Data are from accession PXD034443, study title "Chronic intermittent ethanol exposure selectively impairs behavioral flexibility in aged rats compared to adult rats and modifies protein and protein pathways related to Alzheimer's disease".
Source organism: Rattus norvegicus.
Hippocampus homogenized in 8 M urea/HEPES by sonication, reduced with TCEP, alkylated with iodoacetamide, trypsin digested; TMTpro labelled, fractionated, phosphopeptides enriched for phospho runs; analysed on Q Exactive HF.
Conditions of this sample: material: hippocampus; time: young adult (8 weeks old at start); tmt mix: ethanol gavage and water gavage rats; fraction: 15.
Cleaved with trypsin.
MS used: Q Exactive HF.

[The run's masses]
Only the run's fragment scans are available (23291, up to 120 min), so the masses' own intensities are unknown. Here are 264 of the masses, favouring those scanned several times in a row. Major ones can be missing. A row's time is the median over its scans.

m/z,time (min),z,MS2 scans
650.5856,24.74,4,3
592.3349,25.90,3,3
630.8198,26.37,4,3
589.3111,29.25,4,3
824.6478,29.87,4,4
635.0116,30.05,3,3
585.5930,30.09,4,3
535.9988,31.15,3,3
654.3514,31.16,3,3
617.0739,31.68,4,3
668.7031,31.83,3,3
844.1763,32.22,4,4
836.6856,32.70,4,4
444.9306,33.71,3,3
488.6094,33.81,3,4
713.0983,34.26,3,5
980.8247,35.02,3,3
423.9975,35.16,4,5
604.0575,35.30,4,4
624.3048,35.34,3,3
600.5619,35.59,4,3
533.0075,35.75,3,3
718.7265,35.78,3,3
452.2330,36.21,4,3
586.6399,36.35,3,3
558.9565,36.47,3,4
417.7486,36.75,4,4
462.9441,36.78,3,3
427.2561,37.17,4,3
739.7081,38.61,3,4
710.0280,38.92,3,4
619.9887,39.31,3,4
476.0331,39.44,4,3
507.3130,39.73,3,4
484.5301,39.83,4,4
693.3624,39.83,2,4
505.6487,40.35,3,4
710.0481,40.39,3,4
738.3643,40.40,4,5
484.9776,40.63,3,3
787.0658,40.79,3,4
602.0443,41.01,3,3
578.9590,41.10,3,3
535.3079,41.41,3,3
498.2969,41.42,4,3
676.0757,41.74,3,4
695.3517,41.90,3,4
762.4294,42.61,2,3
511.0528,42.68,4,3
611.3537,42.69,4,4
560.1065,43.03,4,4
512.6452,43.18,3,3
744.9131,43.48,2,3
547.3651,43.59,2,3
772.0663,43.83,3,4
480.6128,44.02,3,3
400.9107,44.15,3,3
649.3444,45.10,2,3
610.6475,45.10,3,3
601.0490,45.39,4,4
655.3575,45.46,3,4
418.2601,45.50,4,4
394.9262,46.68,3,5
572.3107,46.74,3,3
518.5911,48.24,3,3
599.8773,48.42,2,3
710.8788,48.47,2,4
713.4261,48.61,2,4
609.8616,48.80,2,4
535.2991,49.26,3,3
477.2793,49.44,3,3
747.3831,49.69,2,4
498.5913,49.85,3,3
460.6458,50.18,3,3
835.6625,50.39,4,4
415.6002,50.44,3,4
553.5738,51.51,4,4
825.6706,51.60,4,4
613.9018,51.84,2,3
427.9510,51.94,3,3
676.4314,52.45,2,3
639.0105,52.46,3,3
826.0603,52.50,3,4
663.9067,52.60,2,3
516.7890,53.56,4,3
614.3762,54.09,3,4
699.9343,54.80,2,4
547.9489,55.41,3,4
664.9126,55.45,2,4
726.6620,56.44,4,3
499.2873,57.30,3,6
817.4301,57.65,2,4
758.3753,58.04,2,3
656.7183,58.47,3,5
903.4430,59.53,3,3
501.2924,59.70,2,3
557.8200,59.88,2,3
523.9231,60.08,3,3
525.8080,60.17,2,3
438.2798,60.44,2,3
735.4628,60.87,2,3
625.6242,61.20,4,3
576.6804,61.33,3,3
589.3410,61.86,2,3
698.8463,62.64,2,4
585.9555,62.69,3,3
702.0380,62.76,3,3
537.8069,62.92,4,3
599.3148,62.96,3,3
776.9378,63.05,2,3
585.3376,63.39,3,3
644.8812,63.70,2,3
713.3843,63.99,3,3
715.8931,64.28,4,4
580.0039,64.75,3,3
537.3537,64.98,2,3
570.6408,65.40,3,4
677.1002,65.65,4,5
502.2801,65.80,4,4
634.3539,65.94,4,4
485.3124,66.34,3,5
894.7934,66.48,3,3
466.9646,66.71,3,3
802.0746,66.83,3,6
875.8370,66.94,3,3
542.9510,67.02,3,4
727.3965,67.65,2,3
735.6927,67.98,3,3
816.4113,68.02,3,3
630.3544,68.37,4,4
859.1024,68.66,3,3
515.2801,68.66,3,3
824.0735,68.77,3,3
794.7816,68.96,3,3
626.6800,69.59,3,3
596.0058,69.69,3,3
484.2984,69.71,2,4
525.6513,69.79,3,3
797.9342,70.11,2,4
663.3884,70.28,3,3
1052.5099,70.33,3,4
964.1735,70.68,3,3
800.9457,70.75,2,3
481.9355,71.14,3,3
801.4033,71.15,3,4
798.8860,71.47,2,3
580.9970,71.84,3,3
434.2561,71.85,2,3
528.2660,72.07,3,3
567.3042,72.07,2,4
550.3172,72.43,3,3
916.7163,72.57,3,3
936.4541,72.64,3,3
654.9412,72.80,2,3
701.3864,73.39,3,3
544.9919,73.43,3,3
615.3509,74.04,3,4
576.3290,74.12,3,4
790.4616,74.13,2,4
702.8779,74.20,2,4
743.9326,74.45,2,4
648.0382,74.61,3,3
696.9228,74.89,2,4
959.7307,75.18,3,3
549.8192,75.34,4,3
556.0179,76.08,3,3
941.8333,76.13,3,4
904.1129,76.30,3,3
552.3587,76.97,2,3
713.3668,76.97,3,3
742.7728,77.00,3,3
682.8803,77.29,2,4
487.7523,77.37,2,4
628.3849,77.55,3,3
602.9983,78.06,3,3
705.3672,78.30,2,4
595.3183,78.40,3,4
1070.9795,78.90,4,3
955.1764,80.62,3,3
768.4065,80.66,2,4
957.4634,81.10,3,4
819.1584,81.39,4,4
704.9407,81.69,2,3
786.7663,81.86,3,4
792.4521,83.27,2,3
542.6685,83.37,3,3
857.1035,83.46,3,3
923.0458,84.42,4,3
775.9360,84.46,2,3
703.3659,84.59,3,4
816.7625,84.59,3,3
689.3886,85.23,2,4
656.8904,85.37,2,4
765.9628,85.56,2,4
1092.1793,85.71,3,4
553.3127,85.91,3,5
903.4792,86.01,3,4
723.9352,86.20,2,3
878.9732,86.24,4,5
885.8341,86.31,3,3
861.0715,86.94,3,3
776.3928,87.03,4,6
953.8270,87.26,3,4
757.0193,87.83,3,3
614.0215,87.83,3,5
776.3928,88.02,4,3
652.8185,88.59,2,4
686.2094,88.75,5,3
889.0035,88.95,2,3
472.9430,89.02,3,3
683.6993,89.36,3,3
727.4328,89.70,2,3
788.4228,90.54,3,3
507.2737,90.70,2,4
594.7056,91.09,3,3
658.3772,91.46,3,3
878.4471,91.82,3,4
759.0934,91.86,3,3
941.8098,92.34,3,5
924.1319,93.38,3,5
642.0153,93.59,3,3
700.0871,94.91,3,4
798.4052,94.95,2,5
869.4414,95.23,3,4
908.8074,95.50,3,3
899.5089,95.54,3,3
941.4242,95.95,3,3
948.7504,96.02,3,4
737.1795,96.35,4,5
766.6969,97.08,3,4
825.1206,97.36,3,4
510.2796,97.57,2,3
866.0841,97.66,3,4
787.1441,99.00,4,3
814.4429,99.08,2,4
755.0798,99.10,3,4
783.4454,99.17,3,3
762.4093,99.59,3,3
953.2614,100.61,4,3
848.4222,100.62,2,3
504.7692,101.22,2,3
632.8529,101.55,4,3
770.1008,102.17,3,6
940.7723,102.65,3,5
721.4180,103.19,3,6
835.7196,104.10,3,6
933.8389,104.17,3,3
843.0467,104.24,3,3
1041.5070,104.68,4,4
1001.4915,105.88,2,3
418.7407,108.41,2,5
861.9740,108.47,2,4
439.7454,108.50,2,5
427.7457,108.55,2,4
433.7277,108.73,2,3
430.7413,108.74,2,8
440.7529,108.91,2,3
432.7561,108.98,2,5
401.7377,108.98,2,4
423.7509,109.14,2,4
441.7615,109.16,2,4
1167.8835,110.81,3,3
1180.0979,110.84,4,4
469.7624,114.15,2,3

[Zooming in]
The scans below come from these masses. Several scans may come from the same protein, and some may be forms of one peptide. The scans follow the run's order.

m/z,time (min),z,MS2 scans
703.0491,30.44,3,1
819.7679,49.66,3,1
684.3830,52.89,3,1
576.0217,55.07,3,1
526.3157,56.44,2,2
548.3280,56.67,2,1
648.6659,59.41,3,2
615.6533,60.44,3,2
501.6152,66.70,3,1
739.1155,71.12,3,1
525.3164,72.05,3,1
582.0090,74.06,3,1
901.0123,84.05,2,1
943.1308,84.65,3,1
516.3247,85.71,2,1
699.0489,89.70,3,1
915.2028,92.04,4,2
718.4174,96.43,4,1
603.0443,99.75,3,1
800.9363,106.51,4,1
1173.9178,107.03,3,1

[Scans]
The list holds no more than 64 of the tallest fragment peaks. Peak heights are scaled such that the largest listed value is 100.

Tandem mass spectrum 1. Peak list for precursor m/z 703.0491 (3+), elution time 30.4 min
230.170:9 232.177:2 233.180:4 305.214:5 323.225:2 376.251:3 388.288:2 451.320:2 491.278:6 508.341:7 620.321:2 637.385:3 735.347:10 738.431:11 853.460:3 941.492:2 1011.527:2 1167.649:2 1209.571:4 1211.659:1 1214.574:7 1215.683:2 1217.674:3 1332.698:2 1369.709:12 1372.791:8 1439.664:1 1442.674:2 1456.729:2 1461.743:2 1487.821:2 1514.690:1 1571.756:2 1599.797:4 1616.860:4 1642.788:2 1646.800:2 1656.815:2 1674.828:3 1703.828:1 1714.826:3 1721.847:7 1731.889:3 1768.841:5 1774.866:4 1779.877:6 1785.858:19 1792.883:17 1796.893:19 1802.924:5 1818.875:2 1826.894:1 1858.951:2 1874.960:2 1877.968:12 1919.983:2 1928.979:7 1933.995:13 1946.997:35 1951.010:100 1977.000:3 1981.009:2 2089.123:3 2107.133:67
Peptide: (+304.21)-ADEDK(+304.21)SDTEGK(+304.21) (0.99)
Peaks accounted for:
305.214 → whole tag
376.251 → b(1)
451.320 → y(1)
491.278 → b(2)
508.341 → y(2)
620.321 → b(3)
637.385 → y(3)
735.347 → b(4)
738.431 → y(4)
853.460 → y(5)
1167.649 → b(5)
1369.709 → b(7)
1372.791 → y(7)
1487.821 → y(8)
1599.797 → b(9)
1616.860 → y(9)
1656.815 → b(10)
1731.889 → y(10)
2107.133 → parent

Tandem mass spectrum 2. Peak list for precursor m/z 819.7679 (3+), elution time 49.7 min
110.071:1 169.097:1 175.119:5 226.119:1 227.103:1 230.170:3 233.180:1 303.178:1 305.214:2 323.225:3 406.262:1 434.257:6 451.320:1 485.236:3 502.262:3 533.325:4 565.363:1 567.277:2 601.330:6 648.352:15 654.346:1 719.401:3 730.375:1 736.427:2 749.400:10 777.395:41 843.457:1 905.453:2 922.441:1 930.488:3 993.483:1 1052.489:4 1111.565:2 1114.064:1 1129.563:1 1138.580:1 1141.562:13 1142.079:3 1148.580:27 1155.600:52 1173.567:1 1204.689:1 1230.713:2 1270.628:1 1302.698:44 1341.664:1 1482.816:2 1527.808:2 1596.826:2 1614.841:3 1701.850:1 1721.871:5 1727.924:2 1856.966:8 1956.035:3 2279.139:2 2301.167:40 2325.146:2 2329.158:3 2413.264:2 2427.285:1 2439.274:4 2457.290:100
Peptide: (+304.21)-SSTRPPSVADPQSLEVPTER (0.99)
Peaks accounted for:
175.119 → y(1)
305.214 → whole tag
485.236 → y(4)-NH3
502.262 → y(4)
567.277 → int PPSVAD
601.330 → y(5)
654.346 → int PQSLEV
719.401 → b(4)-NH3
730.375 → y(6)
736.427 → b(4)
843.457 → y(7)
930.488 → y(8)
1138.580 → y(10)-NH3
1155.600 → y(10)
1270.628 → y(11)
1302.698 → b(10)
1341.664 → y(12)
1527.808 → b(12)
1596.826 → b(13)-H2O
1614.841 → b(13)
1721.871 → y(16)
1727.924 → b(14)
1856.966 → b(15)
1956.035 → b(16)
2457.290 → parent

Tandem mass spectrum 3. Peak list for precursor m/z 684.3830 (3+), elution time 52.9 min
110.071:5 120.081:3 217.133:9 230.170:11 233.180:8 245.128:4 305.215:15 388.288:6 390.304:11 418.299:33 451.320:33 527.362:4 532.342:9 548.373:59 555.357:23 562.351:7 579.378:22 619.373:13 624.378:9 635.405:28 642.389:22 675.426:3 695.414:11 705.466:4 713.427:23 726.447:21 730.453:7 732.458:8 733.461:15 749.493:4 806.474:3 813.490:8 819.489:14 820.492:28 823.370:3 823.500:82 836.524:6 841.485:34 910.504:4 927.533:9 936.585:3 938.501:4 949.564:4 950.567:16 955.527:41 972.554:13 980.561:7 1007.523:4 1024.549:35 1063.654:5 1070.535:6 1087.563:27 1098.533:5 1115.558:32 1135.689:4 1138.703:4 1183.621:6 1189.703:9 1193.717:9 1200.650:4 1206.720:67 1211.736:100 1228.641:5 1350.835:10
Peptide: (+304.21)-LHSAQNC(+57.02)LPFQK(+304.21) (0.99)
Peaks accounted for:
110.071 → imm(H)
120.081 → imm(F)
217.133 → int PF-CO
245.128 → int PF
305.215 → whole tag
390.304 → a(1)
418.299 → b(1)
451.320 → y(1)
527.362 → a(2)
555.357 → b(2)
562.351 → y(2)-NH3
579.378 → y(2)
624.378 → b(3)-H2O
642.389 → b(3)
695.414 → b(4)-H2O
713.427 → b(4)
726.447 → y(3)
806.474 → y(4)-NH3
813.490 → a(5)
823.500 → y(4)
841.485 → b(5)
927.533 → a(6)
936.585 → y(5)
938.501 → b(6)-NH3
955.527 → b(6)
1087.563 → a(7)
1098.533 → b(7)-NH3
1115.558 → b(7)
1200.650 → a(8)
1228.641 → b(8)
Probable second peptide in the scan: (+304.21)-INSLSPK(+304.21)/2 at m/z 683.93, with b(2) 532.342, y(2) 548.373, b(3) 619.373, y(3) 635.405, b(4) 732.458, b(5) 819.489, y(6) 949.564

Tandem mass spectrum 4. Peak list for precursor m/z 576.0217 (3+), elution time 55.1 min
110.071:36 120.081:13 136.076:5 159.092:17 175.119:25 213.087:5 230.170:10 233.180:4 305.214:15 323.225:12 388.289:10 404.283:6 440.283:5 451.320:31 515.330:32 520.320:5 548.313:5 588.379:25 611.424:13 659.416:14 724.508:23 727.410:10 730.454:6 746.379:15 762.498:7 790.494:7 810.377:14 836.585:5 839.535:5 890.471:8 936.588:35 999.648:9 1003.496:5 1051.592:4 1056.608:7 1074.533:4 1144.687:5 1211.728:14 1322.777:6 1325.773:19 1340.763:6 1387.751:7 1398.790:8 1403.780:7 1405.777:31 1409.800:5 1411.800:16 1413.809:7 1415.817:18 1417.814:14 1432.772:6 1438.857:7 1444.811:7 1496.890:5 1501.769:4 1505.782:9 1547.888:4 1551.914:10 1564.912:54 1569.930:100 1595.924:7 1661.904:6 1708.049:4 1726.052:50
Peptide: (+304.21)-VK(+304.21)YPDNLLR (0.99)
Peaks accounted for:
136.076 → imm(Y)
175.119 → y(1)
305.214 → whole tag
404.283 → b(1)
515.330 → y(4)
727.410 → y(6)
836.585 → b(2)
890.471 → y(7)
999.648 → b(3)
1211.728 → b(5)
1322.777 → y(8)
1325.773 → b(6)
1438.857 → b(7)
1726.052 → parent

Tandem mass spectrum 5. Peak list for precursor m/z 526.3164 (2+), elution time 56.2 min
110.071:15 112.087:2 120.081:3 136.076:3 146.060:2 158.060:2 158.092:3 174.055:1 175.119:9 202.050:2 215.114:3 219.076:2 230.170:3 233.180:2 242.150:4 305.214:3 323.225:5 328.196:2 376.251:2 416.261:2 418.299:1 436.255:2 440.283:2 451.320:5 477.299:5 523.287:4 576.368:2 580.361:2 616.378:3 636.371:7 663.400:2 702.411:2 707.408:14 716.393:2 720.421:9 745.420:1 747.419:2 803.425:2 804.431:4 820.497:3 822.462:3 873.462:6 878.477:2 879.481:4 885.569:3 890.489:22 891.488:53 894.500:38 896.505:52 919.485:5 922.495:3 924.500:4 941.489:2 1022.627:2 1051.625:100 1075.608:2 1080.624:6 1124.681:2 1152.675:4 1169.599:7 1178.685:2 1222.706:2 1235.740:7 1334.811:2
Peptide: (+304.21)-MSLALGR (0.90)
Peaks accounted for:
112.087 → imm(R-NH3)
158.092 → y(1)-NH3
175.119 → y(1)
215.114 → y(2)-NH3
305.214 → whole tag
328.196 → y(3)-NH3
416.261 → y(4)
436.255 → b(1)
523.287 → b(2)
616.378 → y(6)
636.371 → b(3)
707.408 → b(4)
820.497 → b(5)
1051.625 → parent

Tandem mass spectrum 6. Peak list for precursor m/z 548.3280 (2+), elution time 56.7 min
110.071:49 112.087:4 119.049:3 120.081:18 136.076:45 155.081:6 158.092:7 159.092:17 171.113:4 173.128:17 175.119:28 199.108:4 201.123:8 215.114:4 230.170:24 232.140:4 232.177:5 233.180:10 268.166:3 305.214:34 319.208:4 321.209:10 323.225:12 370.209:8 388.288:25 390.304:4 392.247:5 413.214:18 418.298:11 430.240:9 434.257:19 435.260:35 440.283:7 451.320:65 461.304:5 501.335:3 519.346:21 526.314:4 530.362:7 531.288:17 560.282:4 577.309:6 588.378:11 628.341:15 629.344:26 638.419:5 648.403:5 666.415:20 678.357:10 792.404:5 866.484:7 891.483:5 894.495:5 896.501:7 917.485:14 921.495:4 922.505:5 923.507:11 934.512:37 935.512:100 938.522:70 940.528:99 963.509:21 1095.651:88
Peptide: (+304.21)-LTFPTGR (0.90)
Peaks accounted for:
112.087 → imm(R-NH3)
120.081 → imm(F)
158.092 → y(1)-NH3
175.119 → y(1)
215.114 → y(2)-NH3
232.140 → y(2)
305.214 → whole tag
390.304 → a(1)
413.214 → y(4)-NH3
418.298 → b(1)
430.240 → y(4)
501.335 → b(2)-H2O
519.346 → b(2)
560.282 → y(5)-NH3
577.309 → y(5)
638.419 → a(3)
648.403 → b(3)-H2O
666.415 → b(3)
678.357 → y(6)
1095.651 → parent

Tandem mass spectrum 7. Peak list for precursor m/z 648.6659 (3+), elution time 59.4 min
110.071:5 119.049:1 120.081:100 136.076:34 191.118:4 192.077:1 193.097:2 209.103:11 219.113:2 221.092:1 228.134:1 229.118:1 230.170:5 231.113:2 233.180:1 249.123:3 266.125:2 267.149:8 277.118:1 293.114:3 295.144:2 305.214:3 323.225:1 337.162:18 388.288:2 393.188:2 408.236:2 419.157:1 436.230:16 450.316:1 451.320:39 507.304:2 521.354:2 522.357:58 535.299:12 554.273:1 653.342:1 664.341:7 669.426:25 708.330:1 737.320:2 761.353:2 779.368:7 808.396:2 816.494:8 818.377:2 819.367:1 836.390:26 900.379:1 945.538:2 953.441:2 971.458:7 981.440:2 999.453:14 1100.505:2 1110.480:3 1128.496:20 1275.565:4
Peptide: AHQVVEDGYEFFAK(+304.21) (0.99)
Peaks accounted for:
110.071 → imm(H)
120.081 → imm(F)
136.076 → imm(Y)
191.118 → int FA-CO
193.097 → int GY-CO
209.103 → b(2)
219.113 → int FA
221.092 → int GY
228.134 → int QV
229.118 → int VE
249.123 → int EF-CO
266.125 → int HQ
267.149 → int FF-CO
277.118 → int EF
293.114 → int YE
295.144 → int FF
305.214 → whole tag
337.162 → b(3)
408.236 → a(4)
436.230 → b(4)
451.320 → y(1)
507.304 → a(5)
522.357 → y(2)
535.299 → b(5)
664.341 → b(6)
669.426 → y(3)
761.353 → b(7)-H2O
779.368 → b(7)
808.396 → a(8)
816.494 → y(4)
818.377 → b(8)-H2O
819.367 → b(8)-NH3
836.390 → b(8)
945.538 → y(5)
971.458 → a(9)
981.440 → b(9)-H2O
999.453 → b(9)
1100.505 → a(10)
1110.480 → b(10)-H2O
1128.496 → b(10)
1275.565 → b(11)

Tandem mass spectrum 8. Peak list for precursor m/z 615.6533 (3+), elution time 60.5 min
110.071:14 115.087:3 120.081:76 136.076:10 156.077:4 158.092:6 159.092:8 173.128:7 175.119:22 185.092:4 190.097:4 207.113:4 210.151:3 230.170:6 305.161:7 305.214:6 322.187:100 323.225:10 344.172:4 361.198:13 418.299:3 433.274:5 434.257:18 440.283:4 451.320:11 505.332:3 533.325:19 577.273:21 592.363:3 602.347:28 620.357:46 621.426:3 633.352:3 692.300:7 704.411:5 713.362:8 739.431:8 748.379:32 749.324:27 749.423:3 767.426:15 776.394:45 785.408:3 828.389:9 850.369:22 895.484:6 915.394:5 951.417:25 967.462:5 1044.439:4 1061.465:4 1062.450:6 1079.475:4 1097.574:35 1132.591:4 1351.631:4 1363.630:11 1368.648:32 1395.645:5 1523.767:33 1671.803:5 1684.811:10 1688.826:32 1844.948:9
Peptide: (+304.21)-QAEDIRDIYDFR (0.99)
Peaks accounted for:
120.081 → imm(F)
136.076 → imm(Y)
158.092 → y(1)-NH3
175.119 → y(1)
305.161 → y(2)-NH3
305.214 → whole tag
322.187 → y(2)
433.274 → b(1)
633.352 → b(3)
713.362 → y(5)
748.379 → b(4)
828.389 → y(6)
967.462 → y(7)-NH3
1097.574 → y(8)
1132.591 → b(7)
1395.645 → y(11)-NH3
1523.767 → b(10)
1844.948 → parent

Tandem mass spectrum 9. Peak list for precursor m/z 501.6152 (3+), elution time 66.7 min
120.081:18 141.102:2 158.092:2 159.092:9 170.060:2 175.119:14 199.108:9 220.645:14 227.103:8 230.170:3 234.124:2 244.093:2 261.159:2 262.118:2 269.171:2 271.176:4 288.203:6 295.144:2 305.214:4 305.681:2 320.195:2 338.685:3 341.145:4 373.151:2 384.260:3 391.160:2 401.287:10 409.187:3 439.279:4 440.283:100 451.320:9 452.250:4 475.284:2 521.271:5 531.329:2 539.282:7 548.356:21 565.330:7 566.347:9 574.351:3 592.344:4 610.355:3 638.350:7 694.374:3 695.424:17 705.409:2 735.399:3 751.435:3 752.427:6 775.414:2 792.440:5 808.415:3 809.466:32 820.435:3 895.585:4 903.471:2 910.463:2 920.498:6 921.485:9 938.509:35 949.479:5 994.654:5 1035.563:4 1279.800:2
Peptide: (+304.21)-YPENFFLLR (0.99)
Peaks accounted for:
120.081 → imm(F)
158.092 → y(1)-NH3
175.119 → y(1)
199.108 → int PE-CO
227.103 → int PE
234.124 → int NF-CO
244.093 → int EN
261.159 → int FL
262.118 → int NF
271.176 → y(2)-NH3
288.203 → y(2)
295.144 → int FF
305.214 → whole tag
341.145 → int PEN
373.151 → int ENF-H2O
384.260 → y(3)-NH3
391.160 → int ENF
401.287 → y(3)
409.187 → int NFF
440.283 → a(1)
531.329 → y(4)-NH3
548.356 → y(4)
565.330 → b(2)
694.374 → b(3)
695.424 → y(5)
792.440 → y(6)-NH3
808.415 → b(4)
809.466 → y(6)
920.498 → y(7)-H2O
921.485 → y(7)-NH3
938.509 → y(7)
1035.563 → y(8)

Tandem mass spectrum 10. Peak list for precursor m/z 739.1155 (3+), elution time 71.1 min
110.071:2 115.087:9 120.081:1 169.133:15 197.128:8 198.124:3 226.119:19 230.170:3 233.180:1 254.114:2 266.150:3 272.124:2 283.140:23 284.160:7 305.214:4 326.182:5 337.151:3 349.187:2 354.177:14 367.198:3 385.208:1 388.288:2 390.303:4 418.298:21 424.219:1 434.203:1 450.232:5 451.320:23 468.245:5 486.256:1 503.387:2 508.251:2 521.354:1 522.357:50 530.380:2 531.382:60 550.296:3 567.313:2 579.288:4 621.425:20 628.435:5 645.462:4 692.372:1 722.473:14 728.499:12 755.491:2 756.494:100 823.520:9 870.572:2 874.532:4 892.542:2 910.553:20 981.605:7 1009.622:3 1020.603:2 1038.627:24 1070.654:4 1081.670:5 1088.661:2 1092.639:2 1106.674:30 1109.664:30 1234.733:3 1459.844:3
Peptide: (+304.21)-ILPQPQGAPVSTTVAK(+304.21) (0.99)
Peaks accounted for:
169.133 → int PV-CO
197.128 → int PV
198.124 → int PQ-CO
226.119 → int PQ
266.150 → int PVS-H2O
283.140 → int PQG
284.160 → int PVS
305.214 → whole tag
354.177 → int QPQ
385.208 → int PVST
390.303 → a(1)
418.298 → b(1)
451.320 → y(1)
486.256 → int PVSTT
503.387 → a(2)
508.251 → int PQPQG
522.357 → y(2)
531.382 → b(2)
550.296 → int PQGAPV
579.288 → int PQPQGA
621.425 → y(3)
628.435 → b(3)
722.473 → y(4)
728.499 → a(4)
756.494 → b(4)
823.520 → y(5)
892.542 → y(6)-H2O
910.553 → y(6)
981.605 → b(6)
1009.622 → y(7)
1038.627 → b(7)
1081.670 → a(8)
1088.661 → y(8)-H2O
1092.639 → b(8)-NH3
1106.674 → y(8)
1109.664 → b(8)
1234.733 → y(10)
1459.844 → y(12)

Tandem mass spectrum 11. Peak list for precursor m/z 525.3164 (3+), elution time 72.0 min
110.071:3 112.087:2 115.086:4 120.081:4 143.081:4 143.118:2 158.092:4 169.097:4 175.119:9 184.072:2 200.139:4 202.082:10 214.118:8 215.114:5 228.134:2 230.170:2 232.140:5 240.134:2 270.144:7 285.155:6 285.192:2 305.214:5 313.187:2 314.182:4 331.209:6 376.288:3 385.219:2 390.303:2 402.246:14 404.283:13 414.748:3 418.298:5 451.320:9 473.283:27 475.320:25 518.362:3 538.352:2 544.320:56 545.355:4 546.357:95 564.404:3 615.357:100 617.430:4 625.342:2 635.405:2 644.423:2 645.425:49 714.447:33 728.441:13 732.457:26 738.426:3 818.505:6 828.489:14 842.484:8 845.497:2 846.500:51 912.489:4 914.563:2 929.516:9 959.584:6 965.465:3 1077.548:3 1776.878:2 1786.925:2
Peptide: (+304.21)-VAAVSNIAAAAVGR (0.99)
Peaks accounted for:
112.087 → imm(R-NH3)
115.086 → int AA-CO
143.081 → int AA
158.092 → y(1)-NH3
175.119 → y(1)
184.072 → int SN-H2O
200.139 → int NI-CO
202.082 → int SN
214.118 → int AAA
215.114 → y(2)-NH3
228.134 → int NI
232.140 → y(2)
285.155 → int AAAA
305.214 → whole tag
313.187 → int AAAV
314.182 → y(3)-NH3
331.209 → y(3)
376.288 → a(1)
385.219 → y(4)-NH3
402.246 → y(4)
404.283 → b(1)
473.283 → y(5)
475.320 → b(2)
518.362 → a(3)
544.320 → y(6)
546.357 → b(3)
615.357 → y(7)
617.430 → a(4)
645.425 → b(4)
714.447 → b(5)-H2O
728.441 → y(8)
732.457 → b(5)
818.505 → a(6)
828.489 → b(6)-H2O
842.484 → y(9)
846.500 → b(6)
912.489 → y(10)-NH3
929.516 → y(10)
959.584 → b(7)

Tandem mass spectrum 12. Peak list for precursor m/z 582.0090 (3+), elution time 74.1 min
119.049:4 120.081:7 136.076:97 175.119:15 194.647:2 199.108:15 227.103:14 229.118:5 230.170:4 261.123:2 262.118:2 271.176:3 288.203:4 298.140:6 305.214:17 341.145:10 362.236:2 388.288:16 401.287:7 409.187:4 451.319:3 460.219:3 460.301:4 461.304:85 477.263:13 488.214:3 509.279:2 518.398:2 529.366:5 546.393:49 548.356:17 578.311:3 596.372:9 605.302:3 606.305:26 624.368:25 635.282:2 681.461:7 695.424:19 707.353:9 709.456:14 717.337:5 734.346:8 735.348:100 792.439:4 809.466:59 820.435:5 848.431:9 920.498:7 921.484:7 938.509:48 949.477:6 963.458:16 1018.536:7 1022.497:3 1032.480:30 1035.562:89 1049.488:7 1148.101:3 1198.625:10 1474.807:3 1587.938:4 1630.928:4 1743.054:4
Compared with scan 9, the neutral mass is about 241.18 Da heavier. The peaks in common include that scan's y(1), y(2), y(3), y(4), y(5), y(6), y(7) and y(8).
Peptide: IK(+304.21)YPENFFLLR (0.99)
Peaks accounted for:
120.081 → imm(F)
136.076 → imm(Y)
175.119 → y(1)
199.108 → int PE-CO
227.103 → int PE
261.123 → int YP
262.118 → int NF
271.176 → y(2)-NH3
288.203 → y(2)
305.214 → whole tag
341.145 → int PEN
401.287 → y(3)
409.187 → int NFF
488.214 → int PENF
509.279 → y(8)-H2O²⁺
518.398 → a(2)
529.366 → b(2)-NH3
546.393 → b(2)
548.356 → y(4)
596.372 → int K(+304.21)Y
635.282 → int PENFF
681.461 → a(3)
695.424 → y(5)
709.456 → b(3)
792.439 → y(6)-NH3
809.466 → y(6)
920.498 → y(7)-H2O
921.484 → y(7)-NH3
938.509 → y(7)
1018.536 → y(8)-NH3
1035.562 → y(8)
1198.625 → y(9)
1630.928 → y(10)

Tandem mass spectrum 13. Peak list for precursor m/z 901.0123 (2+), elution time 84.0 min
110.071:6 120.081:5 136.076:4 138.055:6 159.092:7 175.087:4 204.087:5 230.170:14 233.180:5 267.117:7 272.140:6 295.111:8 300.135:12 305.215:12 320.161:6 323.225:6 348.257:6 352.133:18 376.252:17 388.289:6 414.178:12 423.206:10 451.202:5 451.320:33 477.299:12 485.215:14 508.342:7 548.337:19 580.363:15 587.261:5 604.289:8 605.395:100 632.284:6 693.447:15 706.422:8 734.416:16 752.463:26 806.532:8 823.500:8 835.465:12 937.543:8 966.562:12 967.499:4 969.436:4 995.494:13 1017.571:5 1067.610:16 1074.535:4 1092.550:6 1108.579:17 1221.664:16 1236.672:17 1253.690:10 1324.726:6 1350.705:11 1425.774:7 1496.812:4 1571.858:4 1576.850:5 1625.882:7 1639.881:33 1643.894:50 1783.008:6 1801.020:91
Peptide: (+304.21)-ATAWTC(+57.02)LLEK(+304.21) (0.99)
Peaks accounted for:
159.092 → imm(W)
305.215 → whole tag
348.257 → a(1)
376.252 → b(1)
451.320 → y(1)
477.299 → b(2)
548.337 → b(3)
580.363 → y(2)
693.447 → y(3)
706.422 → a(4)
734.416 → b(4)
806.532 → y(4)
835.465 → b(5)
966.562 → y(5)
967.499 → a(6)
995.494 → b(6)
1067.610 → y(6)
1108.579 → b(7)
1221.664 → b(8)
1236.672 → y(7)-NH3
1253.690 → y(7)
1324.726 → y(8)
1350.705 → b(9)
1425.774 → y(9)
1801.020 → parent

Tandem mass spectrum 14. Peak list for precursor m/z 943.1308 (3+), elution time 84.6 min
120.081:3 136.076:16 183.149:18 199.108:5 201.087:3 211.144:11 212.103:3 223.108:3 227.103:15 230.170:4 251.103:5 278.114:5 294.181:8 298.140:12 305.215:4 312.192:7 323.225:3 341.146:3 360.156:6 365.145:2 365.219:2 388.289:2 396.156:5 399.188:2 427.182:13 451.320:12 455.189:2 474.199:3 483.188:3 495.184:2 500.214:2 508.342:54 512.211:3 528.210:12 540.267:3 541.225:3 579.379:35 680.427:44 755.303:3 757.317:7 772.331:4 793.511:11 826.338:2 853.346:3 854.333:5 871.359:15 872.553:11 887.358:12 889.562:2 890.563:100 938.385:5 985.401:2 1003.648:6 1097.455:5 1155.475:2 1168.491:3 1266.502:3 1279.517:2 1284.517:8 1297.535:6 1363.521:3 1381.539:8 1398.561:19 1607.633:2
Peptide: YSYNPFDGPNENPEAELPLTAGK(+304.21) (0.99)
Peaks accounted for:
120.081 → imm(F)
136.076 → imm(Y)
183.149 → int LP-CO
199.108 → int PE-CO
201.087 → int EA
211.144 → int LP
212.103 → int NP
223.108 → a(2)
227.103 → int PE
251.103 → b(2)
278.114 → int YN
294.181 → int PLT-H2O
298.140 → int PEA
305.215 → whole tag
312.192 → int PLT
341.146 → int PNE
360.156 → int PFD
365.145 → int SYN
396.156 → b(3)-H2O
427.182 → int PEAE
451.320 → y(1)
455.189 → int PNEN
474.199 → int NPFD
500.214 → a(4)
508.342 → y(2)
528.210 → b(4)
540.267 → int PEAEL
579.379 → y(3)
680.427 → y(4)
755.303 → b(6)-NH3
772.331 → b(6)
793.511 → y(5)
872.553 → y(6)-H2O
887.358 → b(7)
890.563 → y(6)
1003.648 → y(7)
1155.475 → b(10)
1266.502 → b(11)-H2O
1284.517 → b(11)
1381.539 → b(12)-NH3
1398.561 → b(12)
1607.633 → b(14)-NH3

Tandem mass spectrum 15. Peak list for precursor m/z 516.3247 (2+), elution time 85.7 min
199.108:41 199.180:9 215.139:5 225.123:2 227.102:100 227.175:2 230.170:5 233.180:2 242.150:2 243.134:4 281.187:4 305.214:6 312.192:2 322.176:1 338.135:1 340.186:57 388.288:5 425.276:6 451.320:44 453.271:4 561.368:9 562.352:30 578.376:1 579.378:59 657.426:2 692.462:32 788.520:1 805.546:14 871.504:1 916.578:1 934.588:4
Peptide: LEPAGLK(+304.21) (0.65)
Peaks accounted for:
215.139 → a(2)
225.123 → b(2)-H2O
242.150 → int AGL
243.134 → b(2)
305.214 → whole tag
312.192 → a(3)
322.176 → b(3)-H2O
340.186 → b(3)
451.320 → y(1)
692.462 → y(4)

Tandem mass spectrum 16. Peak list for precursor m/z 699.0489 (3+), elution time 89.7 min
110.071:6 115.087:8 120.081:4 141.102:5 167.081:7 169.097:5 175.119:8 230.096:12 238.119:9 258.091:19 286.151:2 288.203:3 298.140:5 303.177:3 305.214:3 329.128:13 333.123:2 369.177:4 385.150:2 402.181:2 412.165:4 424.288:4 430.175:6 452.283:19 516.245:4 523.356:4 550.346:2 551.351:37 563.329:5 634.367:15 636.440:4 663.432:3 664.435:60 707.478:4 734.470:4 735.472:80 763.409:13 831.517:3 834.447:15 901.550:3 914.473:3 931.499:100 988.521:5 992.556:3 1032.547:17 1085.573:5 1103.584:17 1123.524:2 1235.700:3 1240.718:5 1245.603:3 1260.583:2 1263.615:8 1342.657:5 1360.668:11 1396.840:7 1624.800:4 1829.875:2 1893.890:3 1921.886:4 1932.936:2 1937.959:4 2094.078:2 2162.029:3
Peptide: (+304.21)-FVLAPC(+57.02)ATPAEAFIQR (0.99)
Peaks accounted for:
120.081 → imm(F)
141.102 → int AP-CO
169.097 → int AP
175.119 → y(1)
230.096 → int PC(+57.02)-CO
258.091 → int PC(+57.02)
286.151 → y(2)-NH3
298.140 → int PAE
303.177 → y(2)
305.214 → whole tag
329.128 → int APC(+57.02)
333.123 → int C(+57.02)AT
369.177 → int PAEA
424.288 → a(1)
430.175 → int PC(+57.02)AT
452.283 → b(1)
516.245 → int PAEAF
523.356 → a(2)
551.351 → b(2)
563.329 → y(4)
634.367 → y(5)
636.440 → a(3)
664.435 → b(3)
707.478 → a(4)
735.472 → b(4)
763.409 → y(6)
834.447 → y(7)
914.473 → y(8)-NH3
931.499 → y(8)
992.556 → b(6)
1032.547 → y(9)
1085.573 → y(10)-H2O
1103.584 → y(10)
1245.603 → y(11)-H2O
1263.615 → y(11)
1342.657 → y(12)-H2O
1360.668 → y(12)

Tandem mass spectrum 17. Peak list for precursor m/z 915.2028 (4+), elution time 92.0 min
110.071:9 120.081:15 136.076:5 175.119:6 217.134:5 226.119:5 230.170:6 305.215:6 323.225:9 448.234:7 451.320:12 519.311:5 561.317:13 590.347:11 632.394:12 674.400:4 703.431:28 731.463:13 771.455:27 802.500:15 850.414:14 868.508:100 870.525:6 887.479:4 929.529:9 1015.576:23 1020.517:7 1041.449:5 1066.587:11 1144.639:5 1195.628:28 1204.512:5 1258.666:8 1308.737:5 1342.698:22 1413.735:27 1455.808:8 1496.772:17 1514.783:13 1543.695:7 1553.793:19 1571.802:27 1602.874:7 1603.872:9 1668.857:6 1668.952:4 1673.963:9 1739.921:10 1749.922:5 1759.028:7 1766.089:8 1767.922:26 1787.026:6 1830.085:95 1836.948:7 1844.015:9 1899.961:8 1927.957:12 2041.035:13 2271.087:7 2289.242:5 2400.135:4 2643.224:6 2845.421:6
Peptide: (+304.21)-GEVIPEHEFATGPVC(+57.02)LDDENEFPPIILC(+57.02)R (0.99)
Peaks accounted for:
110.071 → imm(H)
120.081 → imm(F)
175.119 → y(1)
305.215 → whole tag
448.234 → y(3)
561.317 → y(4)
590.347 → b(3)
674.400 → y(5)
703.431 → b(4)
771.455 → y(6)
868.508 → y(7)
929.529 → b(6)
1015.576 → y(8)
1066.587 → b(7)
1195.628 → b(8)
1258.666 → y(10)
1342.698 → b(9)
1413.735 → b(10)
1496.772 → b(11)-H2O
1514.783 → b(11)
1553.793 → b(12)-H2O
1571.802 → b(12)
1668.857 → b(13)
1739.921 → a(14)
1749.922 → b(14)-H2O
1767.922 → b(14)
1899.961 → a(15)
1927.957 → b(15)
2041.035 → b(16)
2271.087 → b(18)
2400.135 → b(19)
2643.224 → b(21)

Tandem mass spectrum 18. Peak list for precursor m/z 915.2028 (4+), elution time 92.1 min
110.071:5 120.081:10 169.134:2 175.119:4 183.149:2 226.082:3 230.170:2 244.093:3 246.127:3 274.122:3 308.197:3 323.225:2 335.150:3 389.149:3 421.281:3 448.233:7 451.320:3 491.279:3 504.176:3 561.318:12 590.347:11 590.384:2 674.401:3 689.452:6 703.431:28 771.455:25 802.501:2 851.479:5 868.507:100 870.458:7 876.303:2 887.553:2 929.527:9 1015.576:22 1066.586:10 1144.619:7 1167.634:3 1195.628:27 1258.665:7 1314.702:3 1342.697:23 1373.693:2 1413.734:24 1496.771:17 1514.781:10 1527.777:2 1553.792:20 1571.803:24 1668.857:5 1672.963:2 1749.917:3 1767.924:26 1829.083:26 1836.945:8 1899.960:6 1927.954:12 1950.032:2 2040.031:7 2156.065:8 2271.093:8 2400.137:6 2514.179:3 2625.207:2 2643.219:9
The same precursor as scan 17 and at about the same time. Recurring here: that scan's y(1), y(3), y(4), y(5), y(6), y(7), y(8) and y(10).
Peptide: (+304.21)-GEVIPEHEFATGPVC(+57.02)LDDENEFPPIILC(+57.02)R (0.99)
Peaks accounted for:
110.071 → imm(H)
120.081 → imm(F)
175.119 → y(1)
226.082 → int EN-H2O
244.093 → int EN
246.127 → int C(+57.02)L-CO
274.122 → int C(+57.02)L
308.197 → int PPI
335.150 → y(2)
389.149 → int C(+57.02)LD
421.281 → int PPII
448.233 → y(3)
491.279 → b(2)
504.176 → int C(+57.02)LDD
561.318 → y(4)
590.347 → b(3)
674.401 → y(5)
703.431 → b(4)
771.455 → y(6)
851.479 → y(7)-NH3
868.507 → y(7)
929.527 → b(6)
1015.576 → y(8)
1066.586 → b(7)
1144.619 → y(9)
1167.634 → a(8)
1195.628 → b(8)
1258.665 → y(10)
1314.702 → a(9)
1342.697 → b(9)
1413.734 → b(10)
1496.771 → b(11)-H2O
1514.781 → b(11)
1553.792 → b(12)-H2O
1571.803 → b(12)
1668.857 → b(13)
1749.917 → b(14)-H2O
1767.924 → b(14)
1899.960 → a(15)
1927.954 → b(15)
2156.065 → b(17)
2271.093 → b(18)
2400.137 → b(19)
2514.179 → b(20)
2625.207 → b(21)-H2O
2643.219 → b(21)

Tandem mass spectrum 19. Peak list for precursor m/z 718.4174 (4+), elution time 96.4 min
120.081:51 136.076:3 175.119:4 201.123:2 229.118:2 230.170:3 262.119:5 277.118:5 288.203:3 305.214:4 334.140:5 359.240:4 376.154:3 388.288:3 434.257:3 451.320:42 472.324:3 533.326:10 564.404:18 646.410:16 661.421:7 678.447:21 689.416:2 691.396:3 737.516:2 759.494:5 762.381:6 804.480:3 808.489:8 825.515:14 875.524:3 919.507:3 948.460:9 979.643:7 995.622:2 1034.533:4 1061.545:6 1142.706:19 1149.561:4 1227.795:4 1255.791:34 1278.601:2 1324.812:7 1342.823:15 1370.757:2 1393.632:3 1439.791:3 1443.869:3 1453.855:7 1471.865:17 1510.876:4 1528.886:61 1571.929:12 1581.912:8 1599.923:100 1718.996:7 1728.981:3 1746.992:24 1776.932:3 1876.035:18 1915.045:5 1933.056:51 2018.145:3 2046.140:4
Peptide: (+304.21)-K(+304.21)LEYISEGAFEGLFNLK(+304.21) (0.99)
Peaks accounted for:
120.081 → imm(F)
136.076 → imm(Y)
201.123 → int IS
262.119 → int FN
277.118 → int FE
305.214 → whole tag
334.140 → int FEG
451.320 → y(1)
564.404 → y(2)
661.421 → y(3)-NH3
678.447 → y(3)
691.396 → y(10)-H2O²⁺
737.516 → b(1)
808.489 → y(4)-NH3
825.515 → y(4)
979.643 → b(3)
995.622 → y(6)
1142.706 → b(4)
1227.795 → a(5)
1255.791 → b(5)
1324.812 → b(6)-H2O
1342.823 → b(6)
1443.869 → a(7)
1453.855 → b(7)-H2O
1471.865 → b(7)
1510.876 → b(8)-H2O
1528.886 → b(8)
1571.929 → a(9)
1581.912 → b(9)-H2O
1599.923 → b(9)
1718.996 → a(10)
1746.992 → b(10)
1876.035 → b(11)
1915.045 → b(12)-H2O
1933.056 → b(12)
2018.145 → a(13)
2046.140 → b(13)

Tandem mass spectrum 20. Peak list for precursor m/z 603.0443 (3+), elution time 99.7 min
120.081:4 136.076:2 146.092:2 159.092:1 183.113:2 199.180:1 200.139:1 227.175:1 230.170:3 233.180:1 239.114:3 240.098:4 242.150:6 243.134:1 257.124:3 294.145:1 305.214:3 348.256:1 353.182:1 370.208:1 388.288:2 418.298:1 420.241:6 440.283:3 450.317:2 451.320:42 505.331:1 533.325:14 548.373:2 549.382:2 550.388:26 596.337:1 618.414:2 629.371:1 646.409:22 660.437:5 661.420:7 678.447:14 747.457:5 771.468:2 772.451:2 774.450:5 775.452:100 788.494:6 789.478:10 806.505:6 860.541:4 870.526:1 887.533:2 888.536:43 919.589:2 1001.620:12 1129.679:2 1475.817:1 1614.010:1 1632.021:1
Peptide: (+304.21)-DLLEILQQVK(+304.21) (0.99)
Peaks accounted for:
199.180 → int LL-CO
227.175 → int LL
242.150 → int LQ
243.134 → int LE
257.124 → int QQ
305.214 → whole tag
370.208 → int LQQ
420.241 → b(1)
451.320 → y(1)
505.331 → a(2)
533.325 → b(2)
550.388 → y(2)
618.414 → a(3)
646.409 → b(3)
660.437 → y(3)-H2O
661.420 → y(3)-NH3
678.447 → y(3)
747.457 → a(4)
775.452 → b(4)
788.494 → y(4)-H2O
789.478 → y(4)-NH3
806.505 → y(4)
860.541 → a(5)
870.526 → b(5)-H2O
888.536 → b(5)
919.589 → y(5)
1001.620 → b(6)
1129.679 → b(7)

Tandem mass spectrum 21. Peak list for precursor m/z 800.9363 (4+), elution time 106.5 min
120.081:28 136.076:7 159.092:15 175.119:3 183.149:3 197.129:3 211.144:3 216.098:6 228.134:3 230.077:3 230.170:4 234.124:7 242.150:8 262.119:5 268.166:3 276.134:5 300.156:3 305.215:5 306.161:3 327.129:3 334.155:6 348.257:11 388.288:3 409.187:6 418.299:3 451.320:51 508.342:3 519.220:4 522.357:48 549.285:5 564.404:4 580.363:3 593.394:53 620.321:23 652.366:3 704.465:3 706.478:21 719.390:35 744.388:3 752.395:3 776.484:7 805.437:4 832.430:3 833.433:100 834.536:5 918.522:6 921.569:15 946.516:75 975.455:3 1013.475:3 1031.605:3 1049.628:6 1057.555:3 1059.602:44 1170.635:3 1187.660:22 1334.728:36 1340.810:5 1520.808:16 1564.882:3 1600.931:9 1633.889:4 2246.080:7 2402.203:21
Peptide: (+304.21)-EDAVNILQFWLAADNFQSQLAAK(+304.21) (0.99)
Peaks accounted for:
120.081 → imm(F)
159.092 → imm(W)
216.098 → int QS
228.134 → int NI
230.077 → int DN
234.124 → int NF-CO
242.150 → int LQ
262.119 → int NF
276.134 → int QF
305.215 → whole tag
306.161 → int FW-CO
334.155 → int FW
451.320 → y(1)
522.357 → y(2)
549.285 → b(2)
593.394 → y(3)
620.321 → b(3)
706.478 → y(4)
719.390 → b(4)
805.437 → a(5)
833.433 → b(5)
834.536 → y(5)
918.522 → a(6)
921.569 → y(6)
946.516 → b(6)
1031.605 → a(7)
1049.628 → y(7)
1059.602 → b(7)
1170.635 → b(8)-NH3
1187.660 → b(8)
1334.728 → b(9)
1520.808 → b(10)
1633.889 → b(11)

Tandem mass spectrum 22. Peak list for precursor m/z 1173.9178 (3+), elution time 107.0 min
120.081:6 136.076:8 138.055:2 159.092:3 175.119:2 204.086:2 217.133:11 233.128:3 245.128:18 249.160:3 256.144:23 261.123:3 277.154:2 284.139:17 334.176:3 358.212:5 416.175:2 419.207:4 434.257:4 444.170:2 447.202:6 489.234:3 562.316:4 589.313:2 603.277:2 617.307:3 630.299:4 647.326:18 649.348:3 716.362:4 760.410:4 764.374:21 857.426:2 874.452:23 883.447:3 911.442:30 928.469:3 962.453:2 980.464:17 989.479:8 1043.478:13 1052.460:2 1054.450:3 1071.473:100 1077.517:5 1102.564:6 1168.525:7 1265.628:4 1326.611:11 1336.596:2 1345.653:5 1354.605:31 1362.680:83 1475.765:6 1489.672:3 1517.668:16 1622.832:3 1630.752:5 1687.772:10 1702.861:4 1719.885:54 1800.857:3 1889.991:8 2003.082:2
Peptide: (+304.21)-EQSDFC(+57.02)PWYIGLPFIPYLDNLPNFNR (0.99)
Peaks accounted for:
120.081 → imm(F)
136.076 → imm(Y)
159.092 → imm(W)
175.119 → y(1)
217.133 → int PF-CO
233.128 → int PY-CO
245.128 → int PF
249.160 → int YI-CO
256.144 → int PW-CO
261.123 → int PY
277.154 → int YI
284.139 → int PW
334.176 → int YIG
358.212 → int LPF
419.207 → y(3)-NH3
434.257 → b(1)
444.170 → int C(+57.02)PW
447.202 → int PWY
489.234 → int PYLD
562.316 → b(2)
603.277 → int PYLDN
617.307 → int PWYIG
630.299 → y(5)-NH3
647.326 → y(5)
649.348 → b(3)
716.362 → int PYLDNL
760.410 → y(6)
764.374 → b(4)
857.426 → y(7)-NH3
874.452 → y(7)
883.447 → a(5)
911.442 → b(5)
989.479 → y(8)
1043.478 → a(6)
1054.450 → b(6)-NH3
1071.473 → b(6)
1102.564 → y(9)
1168.525 → b(7)
1265.628 → y(10)
1326.611 → a(8)
1336.596 → b(8)-H2O
1345.653 → y(11)-NH3
1354.605 → b(8)
1362.680 → y(11)
1475.765 → y(12)
1489.672 → a(9)
1517.668 → b(9)
1622.832 → y(13)
1630.752 → b(10)
1687.772 → b(11)
1702.861 → y(14)-NH3
1719.885 → y(14)
1800.857 → b(12)
1889.991 → y(16)
2003.082 → y(17)

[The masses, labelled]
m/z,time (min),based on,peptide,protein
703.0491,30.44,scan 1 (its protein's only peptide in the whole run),(+304.21)-ADEDK(+304.21)SDTEGK(+304.21),Tceal5 (rests on one peptide)
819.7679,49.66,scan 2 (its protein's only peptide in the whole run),(+304.21)-SSTRPPSVADPQSLEVPTER,Wbp1l (rests on one peptide)
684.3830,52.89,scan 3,(+304.21)-LHSAQNC(+57.02)LPFQK(+304.21),Pik3r4
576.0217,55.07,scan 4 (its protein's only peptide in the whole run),(+304.21)-VK(+304.21)YPDNLLR,Ptprn2 (rests on one peptide)
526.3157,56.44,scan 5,(+304.21)-MSLALGR,Rimbp2
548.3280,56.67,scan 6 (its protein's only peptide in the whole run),(+304.21)-LTFPTGR,Plbd2 (rests on one peptide)
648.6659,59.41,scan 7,AHQVVEDGYEFFAK(+304.21),Ppp1ca (or a close relative)
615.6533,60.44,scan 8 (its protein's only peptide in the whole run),(+304.21)-QAEDIRDIYDFR,Camk1 (rests on one peptide)
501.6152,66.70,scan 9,(+304.21)-YPENFFLLR,Ppp1ca (or a close relative)
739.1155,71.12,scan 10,(+304.21)-ILPQPQGAPVSTTVAK(+304.21),Rimbp2
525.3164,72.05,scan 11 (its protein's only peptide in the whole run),(+304.21)-VAAVSNIAAAAVGR,Pdxdc1 (rests on one peptide)
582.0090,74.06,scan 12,IK(+304.21)YPENFFLLR,Ppp1ca (or a close relative)
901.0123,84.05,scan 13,(+304.21)-ATAWTC(+57.02)LLEK(+304.21),Ranbp3
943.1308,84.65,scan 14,YSYNPFDGPNENPEAELPLTAGK(+304.21),Rimbp2
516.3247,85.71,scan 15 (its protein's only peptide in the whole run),LEPAGLK(+304.21) (uncertain),"Macf1, if the peptide is right (rests on one peptide)"
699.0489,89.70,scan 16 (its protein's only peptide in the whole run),(+304.21)-FVLAPC(+57.02)ATPAEAFIQR,Ndufaf7 (rests on one peptide)
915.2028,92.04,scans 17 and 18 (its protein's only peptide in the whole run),(+304.21)-GEVIPEHEFATGPVC(+57.02)LDDENEFPPIILC(+57.02)R,Wipi1 (rests on one peptide)
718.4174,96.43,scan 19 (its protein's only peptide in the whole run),(+304.21)-K(+304.21)LEYISEGAFEGLFNLK(+304.21),Lrrc4 (rests on one peptide)
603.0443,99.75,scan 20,(+304.21)-DLLEILQQVK(+304.21),Cnp
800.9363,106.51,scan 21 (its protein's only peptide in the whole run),(+304.21)-EDAVNILQFWLAADNFQSQLAAK(+304.21),Akap10 (rests on one peptide)
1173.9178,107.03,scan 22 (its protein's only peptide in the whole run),(+304.21)-EQSDFC(+57.02)PWYIGLPFIPYLDNLPNFNR,Gspt1 (rests on one peptide)

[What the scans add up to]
- Scans 5, 10 and 14: 3 peptides of RIMS-binding protein 2 (Rimbp2, Q9JIR1). These scans cover residues 173-195, 339-345 and 652-667 of its 1049 residues.
- Scans 7, 9 and 12: 3 peptides of Serine/threonine-protein phosphatase PP1-alpha catalytic subunit (Ppp1ca, P62138). These scans cover residues 112-122 and 247-260 of its 330 residues. Each could also come from a close relative.